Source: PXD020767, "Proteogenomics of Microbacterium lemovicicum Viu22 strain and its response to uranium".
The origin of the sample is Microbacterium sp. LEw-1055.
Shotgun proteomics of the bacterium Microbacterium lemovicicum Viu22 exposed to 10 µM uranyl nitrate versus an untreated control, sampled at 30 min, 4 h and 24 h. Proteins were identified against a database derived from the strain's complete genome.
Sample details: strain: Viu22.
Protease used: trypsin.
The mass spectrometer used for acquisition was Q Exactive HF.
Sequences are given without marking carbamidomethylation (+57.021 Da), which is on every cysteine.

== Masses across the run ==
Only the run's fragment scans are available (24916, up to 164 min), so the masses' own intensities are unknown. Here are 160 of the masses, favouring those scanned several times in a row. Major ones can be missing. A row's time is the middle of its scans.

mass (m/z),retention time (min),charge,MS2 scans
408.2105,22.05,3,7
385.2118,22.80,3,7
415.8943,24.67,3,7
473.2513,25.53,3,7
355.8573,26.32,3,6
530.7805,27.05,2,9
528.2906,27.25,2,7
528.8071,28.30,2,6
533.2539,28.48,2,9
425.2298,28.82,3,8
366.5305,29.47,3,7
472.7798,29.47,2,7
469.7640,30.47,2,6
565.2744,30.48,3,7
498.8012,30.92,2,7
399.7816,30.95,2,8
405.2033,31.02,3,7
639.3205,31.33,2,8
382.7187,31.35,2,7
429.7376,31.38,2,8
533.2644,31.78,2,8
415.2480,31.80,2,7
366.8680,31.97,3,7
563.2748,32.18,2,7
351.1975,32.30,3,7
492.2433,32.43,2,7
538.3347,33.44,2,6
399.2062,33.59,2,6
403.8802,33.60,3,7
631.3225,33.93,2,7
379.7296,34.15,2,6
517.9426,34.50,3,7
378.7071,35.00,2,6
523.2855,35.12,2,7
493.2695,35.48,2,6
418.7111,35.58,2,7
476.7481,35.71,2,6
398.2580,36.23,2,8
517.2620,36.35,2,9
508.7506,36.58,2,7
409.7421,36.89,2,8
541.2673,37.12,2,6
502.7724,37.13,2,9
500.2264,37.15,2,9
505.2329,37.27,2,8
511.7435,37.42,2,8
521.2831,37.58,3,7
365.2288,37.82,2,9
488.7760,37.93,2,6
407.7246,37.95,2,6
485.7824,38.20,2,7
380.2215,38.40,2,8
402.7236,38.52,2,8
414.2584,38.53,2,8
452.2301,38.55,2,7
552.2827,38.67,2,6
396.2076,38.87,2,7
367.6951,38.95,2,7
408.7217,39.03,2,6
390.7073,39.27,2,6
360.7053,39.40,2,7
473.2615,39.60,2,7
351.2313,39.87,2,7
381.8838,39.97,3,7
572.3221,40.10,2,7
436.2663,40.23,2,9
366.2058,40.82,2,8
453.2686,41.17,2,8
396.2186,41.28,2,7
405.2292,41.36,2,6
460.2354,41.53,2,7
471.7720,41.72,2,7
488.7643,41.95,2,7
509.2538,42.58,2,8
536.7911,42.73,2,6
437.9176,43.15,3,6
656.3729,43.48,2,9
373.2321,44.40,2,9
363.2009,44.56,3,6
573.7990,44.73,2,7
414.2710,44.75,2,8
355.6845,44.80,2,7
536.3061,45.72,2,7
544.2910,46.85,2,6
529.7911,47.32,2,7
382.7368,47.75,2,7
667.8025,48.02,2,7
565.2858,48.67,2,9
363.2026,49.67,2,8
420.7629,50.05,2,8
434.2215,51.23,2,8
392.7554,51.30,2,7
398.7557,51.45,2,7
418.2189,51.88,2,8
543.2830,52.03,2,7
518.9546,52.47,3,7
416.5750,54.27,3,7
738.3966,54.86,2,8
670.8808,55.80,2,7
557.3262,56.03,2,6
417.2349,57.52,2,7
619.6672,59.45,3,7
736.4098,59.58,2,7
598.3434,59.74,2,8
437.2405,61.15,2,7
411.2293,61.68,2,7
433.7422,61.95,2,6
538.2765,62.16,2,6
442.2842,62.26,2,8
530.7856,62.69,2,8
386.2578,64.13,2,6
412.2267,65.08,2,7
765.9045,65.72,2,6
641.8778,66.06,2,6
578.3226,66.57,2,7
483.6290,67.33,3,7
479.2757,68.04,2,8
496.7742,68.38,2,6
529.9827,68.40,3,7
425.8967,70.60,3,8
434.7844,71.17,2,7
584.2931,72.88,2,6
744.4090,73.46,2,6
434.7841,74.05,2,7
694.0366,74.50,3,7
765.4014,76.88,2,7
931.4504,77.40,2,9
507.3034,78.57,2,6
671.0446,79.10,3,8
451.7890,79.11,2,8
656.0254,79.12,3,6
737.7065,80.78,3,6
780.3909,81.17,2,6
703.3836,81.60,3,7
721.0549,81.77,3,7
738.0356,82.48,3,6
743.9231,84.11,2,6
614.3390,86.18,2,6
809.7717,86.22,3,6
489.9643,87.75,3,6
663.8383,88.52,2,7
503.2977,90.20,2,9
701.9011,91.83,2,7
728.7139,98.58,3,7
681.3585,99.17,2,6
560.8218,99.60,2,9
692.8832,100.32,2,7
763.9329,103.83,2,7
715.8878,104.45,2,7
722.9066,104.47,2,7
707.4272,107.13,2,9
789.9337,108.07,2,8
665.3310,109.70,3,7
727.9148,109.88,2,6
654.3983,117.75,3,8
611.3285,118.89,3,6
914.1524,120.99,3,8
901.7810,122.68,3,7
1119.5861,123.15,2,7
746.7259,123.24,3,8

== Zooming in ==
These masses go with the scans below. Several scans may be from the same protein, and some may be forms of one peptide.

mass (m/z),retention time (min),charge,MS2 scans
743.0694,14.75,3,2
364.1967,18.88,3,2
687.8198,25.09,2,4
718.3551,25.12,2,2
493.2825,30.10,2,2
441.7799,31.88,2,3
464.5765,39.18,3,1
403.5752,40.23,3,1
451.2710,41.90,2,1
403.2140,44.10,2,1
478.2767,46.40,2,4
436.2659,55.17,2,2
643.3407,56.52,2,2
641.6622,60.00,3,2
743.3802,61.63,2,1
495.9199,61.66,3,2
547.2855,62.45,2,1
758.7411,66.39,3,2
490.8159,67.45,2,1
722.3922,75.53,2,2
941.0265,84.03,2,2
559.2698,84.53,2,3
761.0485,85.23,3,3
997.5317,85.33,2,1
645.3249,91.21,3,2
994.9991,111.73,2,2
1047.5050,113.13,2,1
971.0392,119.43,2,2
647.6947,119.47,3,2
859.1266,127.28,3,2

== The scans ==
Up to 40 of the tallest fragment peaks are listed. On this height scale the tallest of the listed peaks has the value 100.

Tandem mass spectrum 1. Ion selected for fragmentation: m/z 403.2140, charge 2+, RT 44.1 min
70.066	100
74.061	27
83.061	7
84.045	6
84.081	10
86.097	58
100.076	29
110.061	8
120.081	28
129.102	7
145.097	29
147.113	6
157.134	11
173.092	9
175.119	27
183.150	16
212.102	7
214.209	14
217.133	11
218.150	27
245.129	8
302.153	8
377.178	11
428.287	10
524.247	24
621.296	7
Peptide call: unknown

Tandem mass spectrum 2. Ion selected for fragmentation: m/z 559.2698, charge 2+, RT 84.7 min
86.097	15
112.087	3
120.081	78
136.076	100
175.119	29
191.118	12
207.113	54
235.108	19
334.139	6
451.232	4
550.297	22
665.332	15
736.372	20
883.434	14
Peptide call: AYFADVFER (0.99)
Marked peaks:
136.08 → immonium Y
120.08 → immonium F
207.11 → a2+
175.12 → y1+
550.30 → y4+
736.37 → y6+
235.11 → b2+
665.33 → y5+
883.43 → y7+
334.14 → int(FAD)
451.23 → y3+
112.09 → immonium R-NH3

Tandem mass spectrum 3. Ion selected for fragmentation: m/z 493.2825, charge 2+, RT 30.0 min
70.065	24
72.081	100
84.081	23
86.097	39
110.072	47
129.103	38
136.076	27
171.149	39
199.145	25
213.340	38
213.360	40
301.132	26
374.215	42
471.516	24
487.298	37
Peptide call: VVYHLAAGR (0.90)
Marked peaks:
72.08 → immonium V
110.07 → immonium H
374.22 → y4+
171.15 → a2+
86.10 → immonium L/I
487.30 → y5+
136.08 → immonium Y
301.13 → int(YH)
199.15 → b2+

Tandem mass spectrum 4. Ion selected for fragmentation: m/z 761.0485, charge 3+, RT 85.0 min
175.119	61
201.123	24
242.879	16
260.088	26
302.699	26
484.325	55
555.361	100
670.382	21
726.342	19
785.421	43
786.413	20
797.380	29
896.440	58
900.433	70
Peptide call: TTGTDHLAVISGDLDDDAPLVR (0.90)
Marked peaks:
555.36 → y5+
175.12 → y1+
896.44 → b9+
484.33 → y4+
785.42 → y7+
797.38 → b8+
260.09 → int(SGD)
201.12 → int(IS)
670.38 → y6+
726.34 → b7+

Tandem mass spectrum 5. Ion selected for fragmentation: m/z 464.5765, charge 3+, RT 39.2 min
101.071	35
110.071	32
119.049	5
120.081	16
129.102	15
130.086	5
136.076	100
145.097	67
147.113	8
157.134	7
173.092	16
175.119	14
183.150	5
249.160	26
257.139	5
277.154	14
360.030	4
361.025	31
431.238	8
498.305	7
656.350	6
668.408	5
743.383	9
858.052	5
Peptide call: none found

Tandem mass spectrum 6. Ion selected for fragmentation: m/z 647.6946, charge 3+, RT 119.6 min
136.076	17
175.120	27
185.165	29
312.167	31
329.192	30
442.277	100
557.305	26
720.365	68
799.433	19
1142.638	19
Peptide call: LVADATDLPVILYDIPGR (0.90)
Source protein: 4-hydroxy-tetrahydrodipicolinate synthase (dapA, A0A4Y3QHK6, Microbacterium testaceum)
Marked peaks:
442.28 → y4+
720.37 → y6+
312.17 → y3-NH3+
329.19 → y3+
185.17 → a2+
175.12 → y1+
557.31 → y5+
799.43 → b8+
1142.64 → y10+
136.08 → immonium Y

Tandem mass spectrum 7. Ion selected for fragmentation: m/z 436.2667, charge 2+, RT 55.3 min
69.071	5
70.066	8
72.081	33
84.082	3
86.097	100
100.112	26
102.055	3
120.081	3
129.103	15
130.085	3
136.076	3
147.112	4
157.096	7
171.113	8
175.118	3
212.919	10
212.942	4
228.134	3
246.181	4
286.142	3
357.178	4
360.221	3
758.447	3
Peptide call: IGVELNVK (0.99)
Marked peaks:
86.10 → immonium L/I
72.08 → immonium V
129.10 → y1-H2O+
171.11 → b2+
157.10 → int(GV)
246.18 → y2+
357.18 → int(ELN)
147.11 → y1+
360.22 → y3+
84.08 → immonium K-NH3
228.13 → int(LN)
102.06 → immonium E
758.45 → y7+
130.09 → y1-NH3+

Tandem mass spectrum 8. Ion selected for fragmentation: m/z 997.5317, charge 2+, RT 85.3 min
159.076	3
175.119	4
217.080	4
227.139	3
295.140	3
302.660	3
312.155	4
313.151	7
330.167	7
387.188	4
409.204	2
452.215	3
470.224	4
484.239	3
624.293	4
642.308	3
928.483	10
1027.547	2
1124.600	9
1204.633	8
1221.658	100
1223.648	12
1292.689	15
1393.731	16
Peptide call: SALDTLTAPPVGGPTLAQER (0.90)
Marked peaks:
1221.66 → y12+
1393.73 → y14+
1292.69 → y13+
928.48 → y9+
1124.60 → y11+
1204.63 → y12-NH3+
313.15 → int(GGPT)
330.17 → int(LDT)
217.08 → int(DT)
175.12 → y1+
312.16 → int(LDT-H2O)
470.22 → b5-H2O+
387.19 → b4+
159.08 → b2+
1027.55 → y10+

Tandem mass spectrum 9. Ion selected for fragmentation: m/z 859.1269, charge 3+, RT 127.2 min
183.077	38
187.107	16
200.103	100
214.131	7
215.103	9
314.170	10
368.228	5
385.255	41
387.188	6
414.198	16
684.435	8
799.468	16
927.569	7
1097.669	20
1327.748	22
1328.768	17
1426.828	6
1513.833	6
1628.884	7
Peptide call: AQVDVYSLADSVTEGLKDVTVPLR (0.90)
Marked peaks:
200.10 → b2+
385.26 → y3+
183.08 → b2-NH3+
1327.75 → y12+
1097.67 → y10+
414.20 → b4+
187.11 → int(SV)
799.47 → y7+
314.17 → int(VDV)
215.10 → int(VD)
684.44 → y6+
927.57 → y8+
1628.88 → y15+
1426.83 → y13+
387.19 → int(SLAD)
368.23 → y3-NH3+

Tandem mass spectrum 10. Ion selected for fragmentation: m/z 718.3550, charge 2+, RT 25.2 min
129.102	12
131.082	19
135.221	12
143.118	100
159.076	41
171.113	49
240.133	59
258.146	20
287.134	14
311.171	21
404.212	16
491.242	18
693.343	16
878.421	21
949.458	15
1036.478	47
Peptide call: GISAASAGQTTSGAEK (0.99)
Marked peaks:
143.12 → a2+
240.13 → b3-H2O+
171.11 → b2+
1036.48 → y11+
159.08 → int(SA)
878.42 → y9+
311.17 → b4-H2O+
258.15 → b3+
131.08 → int(SA-CO)
491.24 → y5+
404.21 → y4+
693.34 → y7+
949.46 → y10+
287.13 → int(GQT)
129.10 → y1-H2O+

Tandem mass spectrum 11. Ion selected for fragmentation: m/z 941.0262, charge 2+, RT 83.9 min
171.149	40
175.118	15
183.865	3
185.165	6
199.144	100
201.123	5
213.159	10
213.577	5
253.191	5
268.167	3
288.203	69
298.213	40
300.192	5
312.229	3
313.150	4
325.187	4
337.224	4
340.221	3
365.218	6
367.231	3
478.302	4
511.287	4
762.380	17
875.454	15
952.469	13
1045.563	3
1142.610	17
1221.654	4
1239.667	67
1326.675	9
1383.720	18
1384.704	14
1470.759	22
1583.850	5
Peptide call: VVVISGSPPGIIGSTNDIR (0.99)
Marked peaks:
199.14 → b2+
288.20 → y2+
1239.67 → y12+
298.21 → b3+
171.15 → a2+
1470.76 → y15+
1383.72 → y14+
762.38 → y7+
1142.61 → y11+
175.12 → y1+
875.45 → y8+
213.16 → int(VI)
365.22 → int(PPGI)
185.17 → int(VI-CO)
201.12 → int(IS)
1583.85 → y16+
300.19 → int(VIS)
1221.65 → y12-H2O+
478.30 → int(PPGII)
1045.56 → y10+
312.23 → int(VVI)
268.17 → int(PGI)

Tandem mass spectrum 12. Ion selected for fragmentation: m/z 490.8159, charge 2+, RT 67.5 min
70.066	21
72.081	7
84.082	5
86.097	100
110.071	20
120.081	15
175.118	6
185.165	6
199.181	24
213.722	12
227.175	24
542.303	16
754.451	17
Peptide call: ILVLPNGVR (0.90)
Marked peaks:
86.10 → immonium L/I
199.18 → a2+
227.18 → b2+
70.07 → immonium P
754.45 → y7+
542.30 → y5+
72.08 → immonium V
175.12 → y1+

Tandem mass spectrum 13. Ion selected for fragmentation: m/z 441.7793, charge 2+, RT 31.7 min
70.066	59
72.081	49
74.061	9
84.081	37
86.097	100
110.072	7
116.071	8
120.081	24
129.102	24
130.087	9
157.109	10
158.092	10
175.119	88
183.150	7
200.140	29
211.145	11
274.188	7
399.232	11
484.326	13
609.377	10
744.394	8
Peptide call: RLEPLVR (0.90)
Source protein: a variant or close relative of 4-hydroxy-tetrahydrodipicolinate synthase (dapA, A0A4Y3QHK6, Microbacterium testaceum)
Marked peaks:
86.10 → immonium L/I
175.12 → y1+
70.07 → immonium P
72.08 → immonium V
484.33 → y4+
399.23 → b3+
211.15 → int(PL)
609.38 → b5+
158.09 → y1-NH3+
157.11 → y1-H2O+
274.19 → y2+
183.15 → int(PL-CO)

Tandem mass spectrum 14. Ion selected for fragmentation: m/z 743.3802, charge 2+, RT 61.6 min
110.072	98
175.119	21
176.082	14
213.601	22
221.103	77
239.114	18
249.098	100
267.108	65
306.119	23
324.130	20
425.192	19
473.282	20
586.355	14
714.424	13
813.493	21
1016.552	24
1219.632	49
Peptide call: EHGFSDVQIGQLR (0.90)
Marked peaks:
249.10 → b2-H2O+
110.07 → immonium H
267.11 → b2+
1219.63 → y11+
306.12 → b3-H2O+
175.12 → y1+
813.49 → y7+
324.13 → b3+
473.28 → y4+
239.11 → a2+
714.42 → y6+

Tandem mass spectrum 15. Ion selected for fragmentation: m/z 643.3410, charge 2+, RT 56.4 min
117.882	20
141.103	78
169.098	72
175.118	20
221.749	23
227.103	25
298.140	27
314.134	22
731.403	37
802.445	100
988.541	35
Peptide call: APESVAAVDTLGR (0.90)
Marked peaks:
802.45 → y8+
141.10 → a2+
169.10 → b2+
731.40 → y7+
988.54 → y10+
298.14 → b3+
227.10 → int(PE)
314.13 → int(PES)
175.12 → y1+

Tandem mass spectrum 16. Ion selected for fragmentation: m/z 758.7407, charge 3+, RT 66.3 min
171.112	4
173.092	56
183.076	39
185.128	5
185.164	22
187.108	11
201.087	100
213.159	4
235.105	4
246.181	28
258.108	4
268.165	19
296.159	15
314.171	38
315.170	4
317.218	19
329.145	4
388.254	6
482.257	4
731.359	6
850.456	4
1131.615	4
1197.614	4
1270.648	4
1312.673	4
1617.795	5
Peptide call: EAIVSSTAVERPLAGGANYAAVK (0.90)
Marked peaks:
201.09 → b2+
173.09 → a2+
183.08 → b2-H2O+
314.17 → b3+
246.18 → y2+
185.16 → int(IV-CO)
317.22 → y3+
296.16 → b3-H2O+
187.11 → int(VS)
388.25 → y4+
185.13 → int(AI)
1131.62 → y12+
482.26 → b5-H2O+
235.11 → int(YA)
213.16 → int(IV)
171.11 → int(AV)

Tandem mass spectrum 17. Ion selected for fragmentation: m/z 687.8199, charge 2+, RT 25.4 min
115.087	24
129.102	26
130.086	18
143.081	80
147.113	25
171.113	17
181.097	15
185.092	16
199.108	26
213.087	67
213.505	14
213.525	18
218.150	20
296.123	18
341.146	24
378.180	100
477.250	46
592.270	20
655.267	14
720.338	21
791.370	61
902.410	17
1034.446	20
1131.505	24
Peptide call: AATPDQAQDVCAK (0.99)
Marked peaks:
378.18 → y3+
143.08 → b2+
213.09 → int(PD)
791.37 → y7+
477.25 → y4+
199.11 → int(TP)
129.10 → y1-H2O+
147.11 → y1+
1131.51 → y10+
341.15 → int(PDQ)
115.09 → a2+
720.34 → y6+
1034.45 → y9+
218.15 → y2+
592.27 → y5+
130.09 → y1-NH3+
171.11 → int(TP-CO)
902.41 → y8-NH3+
185.09 → int(PD-CO)
181.10 → int(TP-H2O)
655.27 → int(PDQAQD)

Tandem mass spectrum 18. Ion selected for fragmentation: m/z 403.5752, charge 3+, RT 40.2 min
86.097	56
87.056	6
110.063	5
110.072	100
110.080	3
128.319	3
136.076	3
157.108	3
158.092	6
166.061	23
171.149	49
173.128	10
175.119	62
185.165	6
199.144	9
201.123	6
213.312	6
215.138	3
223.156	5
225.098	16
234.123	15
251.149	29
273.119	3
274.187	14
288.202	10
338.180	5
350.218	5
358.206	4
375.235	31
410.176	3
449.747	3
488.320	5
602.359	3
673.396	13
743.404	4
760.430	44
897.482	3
Peptide call: VVIHSANITVR (0.99)
Marked peaks:
110.07 → immonium H
175.12 → y1+
86.10 → immonium L/I
171.15 → a2+
760.43 → y7+
375.24 → y3+
251.15 → int(IH)
225.10 → int(HS)
274.19 → y2+
673.40 → y6+
173.13 → int(TV-CO)
199.14 → b2+
158.09 → y1-NH3+
87.06 → immonium N
201.12 → int(TV)
488.32 → y4+
223.16 → int(IH-CO)
338.18 → int(IHS)
350.22 → int(VIH)
743.40 → y7-NH3+
358.21 → y3-NH3+
897.48 → y8+
273.12 → int(SAN)
215.14 → int(IT)
157.11 → y1-H2O+
602.36 → y5+
410.18 → int(HSAN)

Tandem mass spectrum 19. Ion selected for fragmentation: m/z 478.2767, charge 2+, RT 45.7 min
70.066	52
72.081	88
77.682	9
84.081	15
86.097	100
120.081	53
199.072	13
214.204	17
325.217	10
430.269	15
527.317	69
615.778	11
Peptide call: ESVLPPSVK (0.90)
Marked peaks:
86.10 → immonium L/I
72.08 → immonium V
527.32 → y5+
70.07 → immonium P
430.27 → y4+
84.08 → immonium K-NH3
199.07 → b2-H2O+

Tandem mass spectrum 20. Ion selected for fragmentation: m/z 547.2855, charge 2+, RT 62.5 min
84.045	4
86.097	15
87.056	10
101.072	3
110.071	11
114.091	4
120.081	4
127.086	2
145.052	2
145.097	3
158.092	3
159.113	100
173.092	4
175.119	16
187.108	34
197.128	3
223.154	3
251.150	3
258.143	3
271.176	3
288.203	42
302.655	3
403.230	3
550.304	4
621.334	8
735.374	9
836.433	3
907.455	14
Peptide call: SVATNAFDLR (0.99)
Marked peaks:
159.11 → a2+
288.20 → y2+
187.11 → b2+
175.12 → y1+
86.10 → immonium L/I
907.46 → y8+
87.06 → immonium N
735.37 → y6+
621.33 → y5+
173.09 → int(AT)
120.08 → immonium F
550.30 → y4+
302.66 → y5-NH3++
403.23 → y3+
145.10 → int(AT-CO)
258.14 → b3+
158.09 → y1-NH3+
271.18 → y2-NH3+
836.43 → y7+

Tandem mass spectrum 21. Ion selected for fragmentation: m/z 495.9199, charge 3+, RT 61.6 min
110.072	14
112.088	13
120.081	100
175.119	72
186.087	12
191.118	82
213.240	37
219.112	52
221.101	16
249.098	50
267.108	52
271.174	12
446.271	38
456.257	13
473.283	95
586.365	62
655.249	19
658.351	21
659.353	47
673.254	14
The same neutral mass as scan 14, in a different charge state and at about the same time. Shared peaks include that scan's b2+, y1+ and y4+.
Peptide call: EHGFSDVQIGQLR (0.90)
Marked peaks:
120.08 → immonium F
473.28 → y4+
175.12 → y1+
586.37 → y5+
267.11 → b2+
249.10 → b2-H2O+
655.25 → b6-H2O+
110.07 → immonium H
673.25 → b6+
112.09 → immonium R-NH3
456.26 → y4-NH3+
186.09 → int(GQ)
271.17 → y2-NH3+

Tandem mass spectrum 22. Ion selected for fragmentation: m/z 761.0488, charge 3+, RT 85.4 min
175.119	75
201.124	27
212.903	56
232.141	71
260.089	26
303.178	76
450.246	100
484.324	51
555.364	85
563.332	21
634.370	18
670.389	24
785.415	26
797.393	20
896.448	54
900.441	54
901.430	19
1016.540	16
Same precursor as scan 4 and at about the same time. The peaks in common include scan 4's b9+, y1+, y4+, y5+, y6+ and y7+.
Peptide call: TTGTDHLAVISGDLDDDAPLVR (0.90)
Marked peaks:
555.36 → y5+
175.12 → y1+
900.44 → y8+
896.45 → b9+
484.32 → y4+
201.12 → int(IS)
260.09 → int(SGD)
785.42 → y7+
670.39 → y6+

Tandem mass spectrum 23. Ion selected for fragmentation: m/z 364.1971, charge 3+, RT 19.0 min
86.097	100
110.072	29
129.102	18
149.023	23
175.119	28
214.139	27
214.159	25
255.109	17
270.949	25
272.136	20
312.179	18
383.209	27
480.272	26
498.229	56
Peptide call: DRPEIPAHR (0.99)
Marked peaks:
86.10 → immonium L/I
498.23 → b4+
110.07 → immonium H
175.12 → y1+
383.21 → y3+
480.27 → y4+
272.14 → b2+
312.18 → y2+
255.11 → b2-NH3+

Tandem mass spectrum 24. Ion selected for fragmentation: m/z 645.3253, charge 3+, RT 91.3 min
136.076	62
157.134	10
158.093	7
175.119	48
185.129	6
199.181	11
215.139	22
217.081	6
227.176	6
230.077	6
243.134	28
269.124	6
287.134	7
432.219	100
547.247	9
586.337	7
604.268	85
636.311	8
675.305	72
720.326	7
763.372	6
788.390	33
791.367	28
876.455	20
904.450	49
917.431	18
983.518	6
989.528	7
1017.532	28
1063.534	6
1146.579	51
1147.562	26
Peptide call: YGLDRDAILELAGDGAER (0.99)
Marked peaks:
432.22 → y4+
604.27 → y6+
675.31 → y7+
136.08 → immonium Y
1146.58 → b10+
904.45 → b8+
175.12 → y1+
788.39 → y8+
791.37 → b7+
1017.53 → b9+
243.13 → int(LE)
215.14 → int(LE-CO)
876.46 → a8+
917.43 → y9+
199.18 → int(IL-CO)
157.13 → int(AI-CO)
547.25 → y5+
287.13 → y2-NH3+
720.33 → b6+
158.09 → y1-NH3+
185.13 → int(AI)
230.08 → int(GDG)
763.37 → a7+
227.18 → int(IL)

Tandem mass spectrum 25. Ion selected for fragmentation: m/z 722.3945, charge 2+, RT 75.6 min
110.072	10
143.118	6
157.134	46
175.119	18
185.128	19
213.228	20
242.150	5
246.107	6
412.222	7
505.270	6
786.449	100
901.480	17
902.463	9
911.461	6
Peptide call: ALSGTLDPLASGVSR (0.90)
Marked peaks:
786.45 → y8+
157.13 → a2+
185.13 → b2+
175.12 → y1+
901.48 → y9+
412.22 → b5-H2O+
246.11 → int(SGT)
505.27 → y5+

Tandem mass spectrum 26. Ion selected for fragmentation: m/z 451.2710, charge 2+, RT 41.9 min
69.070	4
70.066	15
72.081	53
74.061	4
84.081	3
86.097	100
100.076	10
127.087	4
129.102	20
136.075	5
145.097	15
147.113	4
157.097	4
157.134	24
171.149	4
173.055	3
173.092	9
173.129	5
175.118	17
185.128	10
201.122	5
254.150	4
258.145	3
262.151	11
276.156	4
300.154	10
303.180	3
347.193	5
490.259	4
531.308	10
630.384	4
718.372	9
Peptide call: ATVVALAEK (0.99)
Source protein: AsnC family transcriptional regulator (MTE01_17390, A0A4Y3QKI4, Microbacterium testaceum)
Marked peaks:
86.10 → immonium L/I
72.08 → immonium V
157.13 → int(AL-CO)
129.10 → y1-H2O+
145.10 → a2+
185.13 → int(AL)
531.31 → y5+
173.09 → b2+
347.19 → y3+
201.12 → int(TV)
173.13 → int(TV-CO)
276.16 → y2+
254.15 → b3-H2O+
147.11 → y1+
74.06 → immonium T
630.38 → y6+
258.15 → y2-H2O+
84.08 → immonium K-NH3

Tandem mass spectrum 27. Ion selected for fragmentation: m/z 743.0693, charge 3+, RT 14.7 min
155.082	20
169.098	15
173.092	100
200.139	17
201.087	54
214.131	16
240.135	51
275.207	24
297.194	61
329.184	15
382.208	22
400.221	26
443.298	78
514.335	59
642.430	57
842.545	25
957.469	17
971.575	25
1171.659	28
Peptide call: unknown

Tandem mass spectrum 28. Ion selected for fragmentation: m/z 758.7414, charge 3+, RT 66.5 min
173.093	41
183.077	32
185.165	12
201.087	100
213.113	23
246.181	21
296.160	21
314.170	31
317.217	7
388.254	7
Same precursor as scan 16 and at about the same time. Shared peaks include that scan's b2+, b3+, y2+, y3+ and y4+.
Peptide call: EAIVSSTAVERPLAGGANYAAVK (0.60)
Marked peaks:
201.09 → b2+
173.09 → a2+
183.08 → b2-H2O+
314.17 → b3+
246.18 → y2+
296.16 → b3-H2O+
388.25 → y4+
317.22 → y3+

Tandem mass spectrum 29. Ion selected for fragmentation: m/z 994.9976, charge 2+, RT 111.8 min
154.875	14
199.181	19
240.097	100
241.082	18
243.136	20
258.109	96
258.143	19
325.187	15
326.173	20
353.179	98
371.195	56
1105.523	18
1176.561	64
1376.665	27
Peptide call: EQLLETVAETDEELLEK (0.90)
Marked peaks:
240.10 → b2-H2O+
353.18 → b3-H2O+
258.11 → b2+
1176.56 → y10+
371.20 → b3+
1376.67 → y12+
258.14 → y2-H2O+
1105.52 → y9+
241.08 → b2-NH3+

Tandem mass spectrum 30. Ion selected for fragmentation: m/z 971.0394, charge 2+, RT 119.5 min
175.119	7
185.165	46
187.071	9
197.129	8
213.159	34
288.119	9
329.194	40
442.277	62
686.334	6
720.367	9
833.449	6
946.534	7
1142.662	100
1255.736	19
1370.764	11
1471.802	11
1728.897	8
Same neutral mass as scan 6, at another charge and at about the same time. Recurring here: scan 6's y1+, y3+, y4+, y6+ and y10+.
Peptide call: LVADATDLPVILYDIPGR (0.99)
Source protein: 4-hydroxy-tetrahydrodipicolinate synthase (dapA, A0A4Y3QHK6, Microbacterium testaceum)
Marked peaks:
1142.66 → y10+
442.28 → y4+
185.17 → a2+
329.19 → y3+
213.16 → b2+
1255.74 → y11+
1471.80 → y13+
1370.76 → y12+
187.07 → int(AD)
720.37 → y6+
288.12 → int(DAT)
197.13 → int(PV)
946.53 → y8+
175.12 → y1+
686.33 → b7+
833.45 → y7+

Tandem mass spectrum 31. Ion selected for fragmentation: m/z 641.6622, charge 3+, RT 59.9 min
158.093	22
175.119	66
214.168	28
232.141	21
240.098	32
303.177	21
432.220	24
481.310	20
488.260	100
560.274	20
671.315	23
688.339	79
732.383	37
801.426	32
Peptide call: RPYAPFTTSTLQQEAGR (0.99)
Marked peaks:
488.26 → b4+
688.34 → y6+
175.12 → y1+
732.38 → b6+
801.43 → y7+
432.22 → y4+
671.32 → y6-NH3+
158.09 → y1-NH3+
303.18 → y3+
232.14 → y2+
560.27 → y5+

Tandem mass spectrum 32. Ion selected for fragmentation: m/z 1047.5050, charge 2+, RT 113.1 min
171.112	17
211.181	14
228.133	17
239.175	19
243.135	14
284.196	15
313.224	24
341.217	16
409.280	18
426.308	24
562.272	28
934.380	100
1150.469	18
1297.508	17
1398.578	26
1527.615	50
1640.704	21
Peptide call: LGLGLLETFSEPCDVCAGR (0.99)
Marked peaks:
934.38 → y8+
1527.62 → y13+
562.27 → y5+
1398.58 → y12+
313.22 → a4+
1640.70 → y14+
1150.47 → y10+
171.11 → b2+
1297.51 → y11+
228.13 → int(GLG)
341.22 → b4+
284.20 → b3+
243.14 → int(LE)

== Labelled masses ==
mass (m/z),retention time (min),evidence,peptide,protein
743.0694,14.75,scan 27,unknown,-
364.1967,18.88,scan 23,DRPEIPAHR,-
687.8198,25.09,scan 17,AATPDQAQDVCAK,-
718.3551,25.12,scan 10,GISAASAGQTTSGAEK,-
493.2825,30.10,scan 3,VVYHLAAGR,-
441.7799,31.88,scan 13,RLEPLVR,a variant or close relative of dapA
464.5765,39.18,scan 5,unknown,-
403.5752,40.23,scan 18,VVIHSANITVR,-
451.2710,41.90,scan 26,ATVVALAEK,AsnC family transcriptional regulator (A0A4Y3QKI4)
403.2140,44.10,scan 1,unknown,-
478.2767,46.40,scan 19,ESVLPPSVK,-
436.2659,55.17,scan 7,IGVELNVK,-
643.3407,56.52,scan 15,APESVAAVDTLGR,-
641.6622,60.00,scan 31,RPYAPFTTSTLQQEAGR,-
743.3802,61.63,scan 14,EHGFSDVQIGQLR,-
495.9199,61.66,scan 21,EHGFSDVQIGQLR,-
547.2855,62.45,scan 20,SVATNAFDLR,-
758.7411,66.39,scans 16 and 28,EAIVSSTAVERPLAGGANYAAVK,-
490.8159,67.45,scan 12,ILVLPNGVR,-
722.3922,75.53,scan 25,ALSGTLDPLASGVSR,-
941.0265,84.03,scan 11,VVVISGSPPGIIGSTNDIR,-
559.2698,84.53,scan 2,AYFADVFER,-
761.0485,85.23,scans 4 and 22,TTGTDHLAVISGDLDDDAPLVR,-
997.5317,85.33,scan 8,SALDTLTAPPVGGPTLAQER,-
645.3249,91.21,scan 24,YGLDRDAILELAGDGAER,-
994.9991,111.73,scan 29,EQLLETVAETDEELLEK,-
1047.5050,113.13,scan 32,LGLGLLETFSEPCDVCAGR,-
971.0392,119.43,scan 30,LVADATDLPVILYDIPGR,dapA
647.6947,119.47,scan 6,LVADATDLPVILYDIPGR,dapA
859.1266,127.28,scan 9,AQVDVYSLADSVTEGLKDVTVPLR,-

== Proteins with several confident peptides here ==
- Scans 6, 13 and 30: 2 peptides of 4-hydroxy-tetrahydrodipicolinate synthase (dapA, A0A4Y3QHK6, Microbacterium testaceum) or of its close relatives.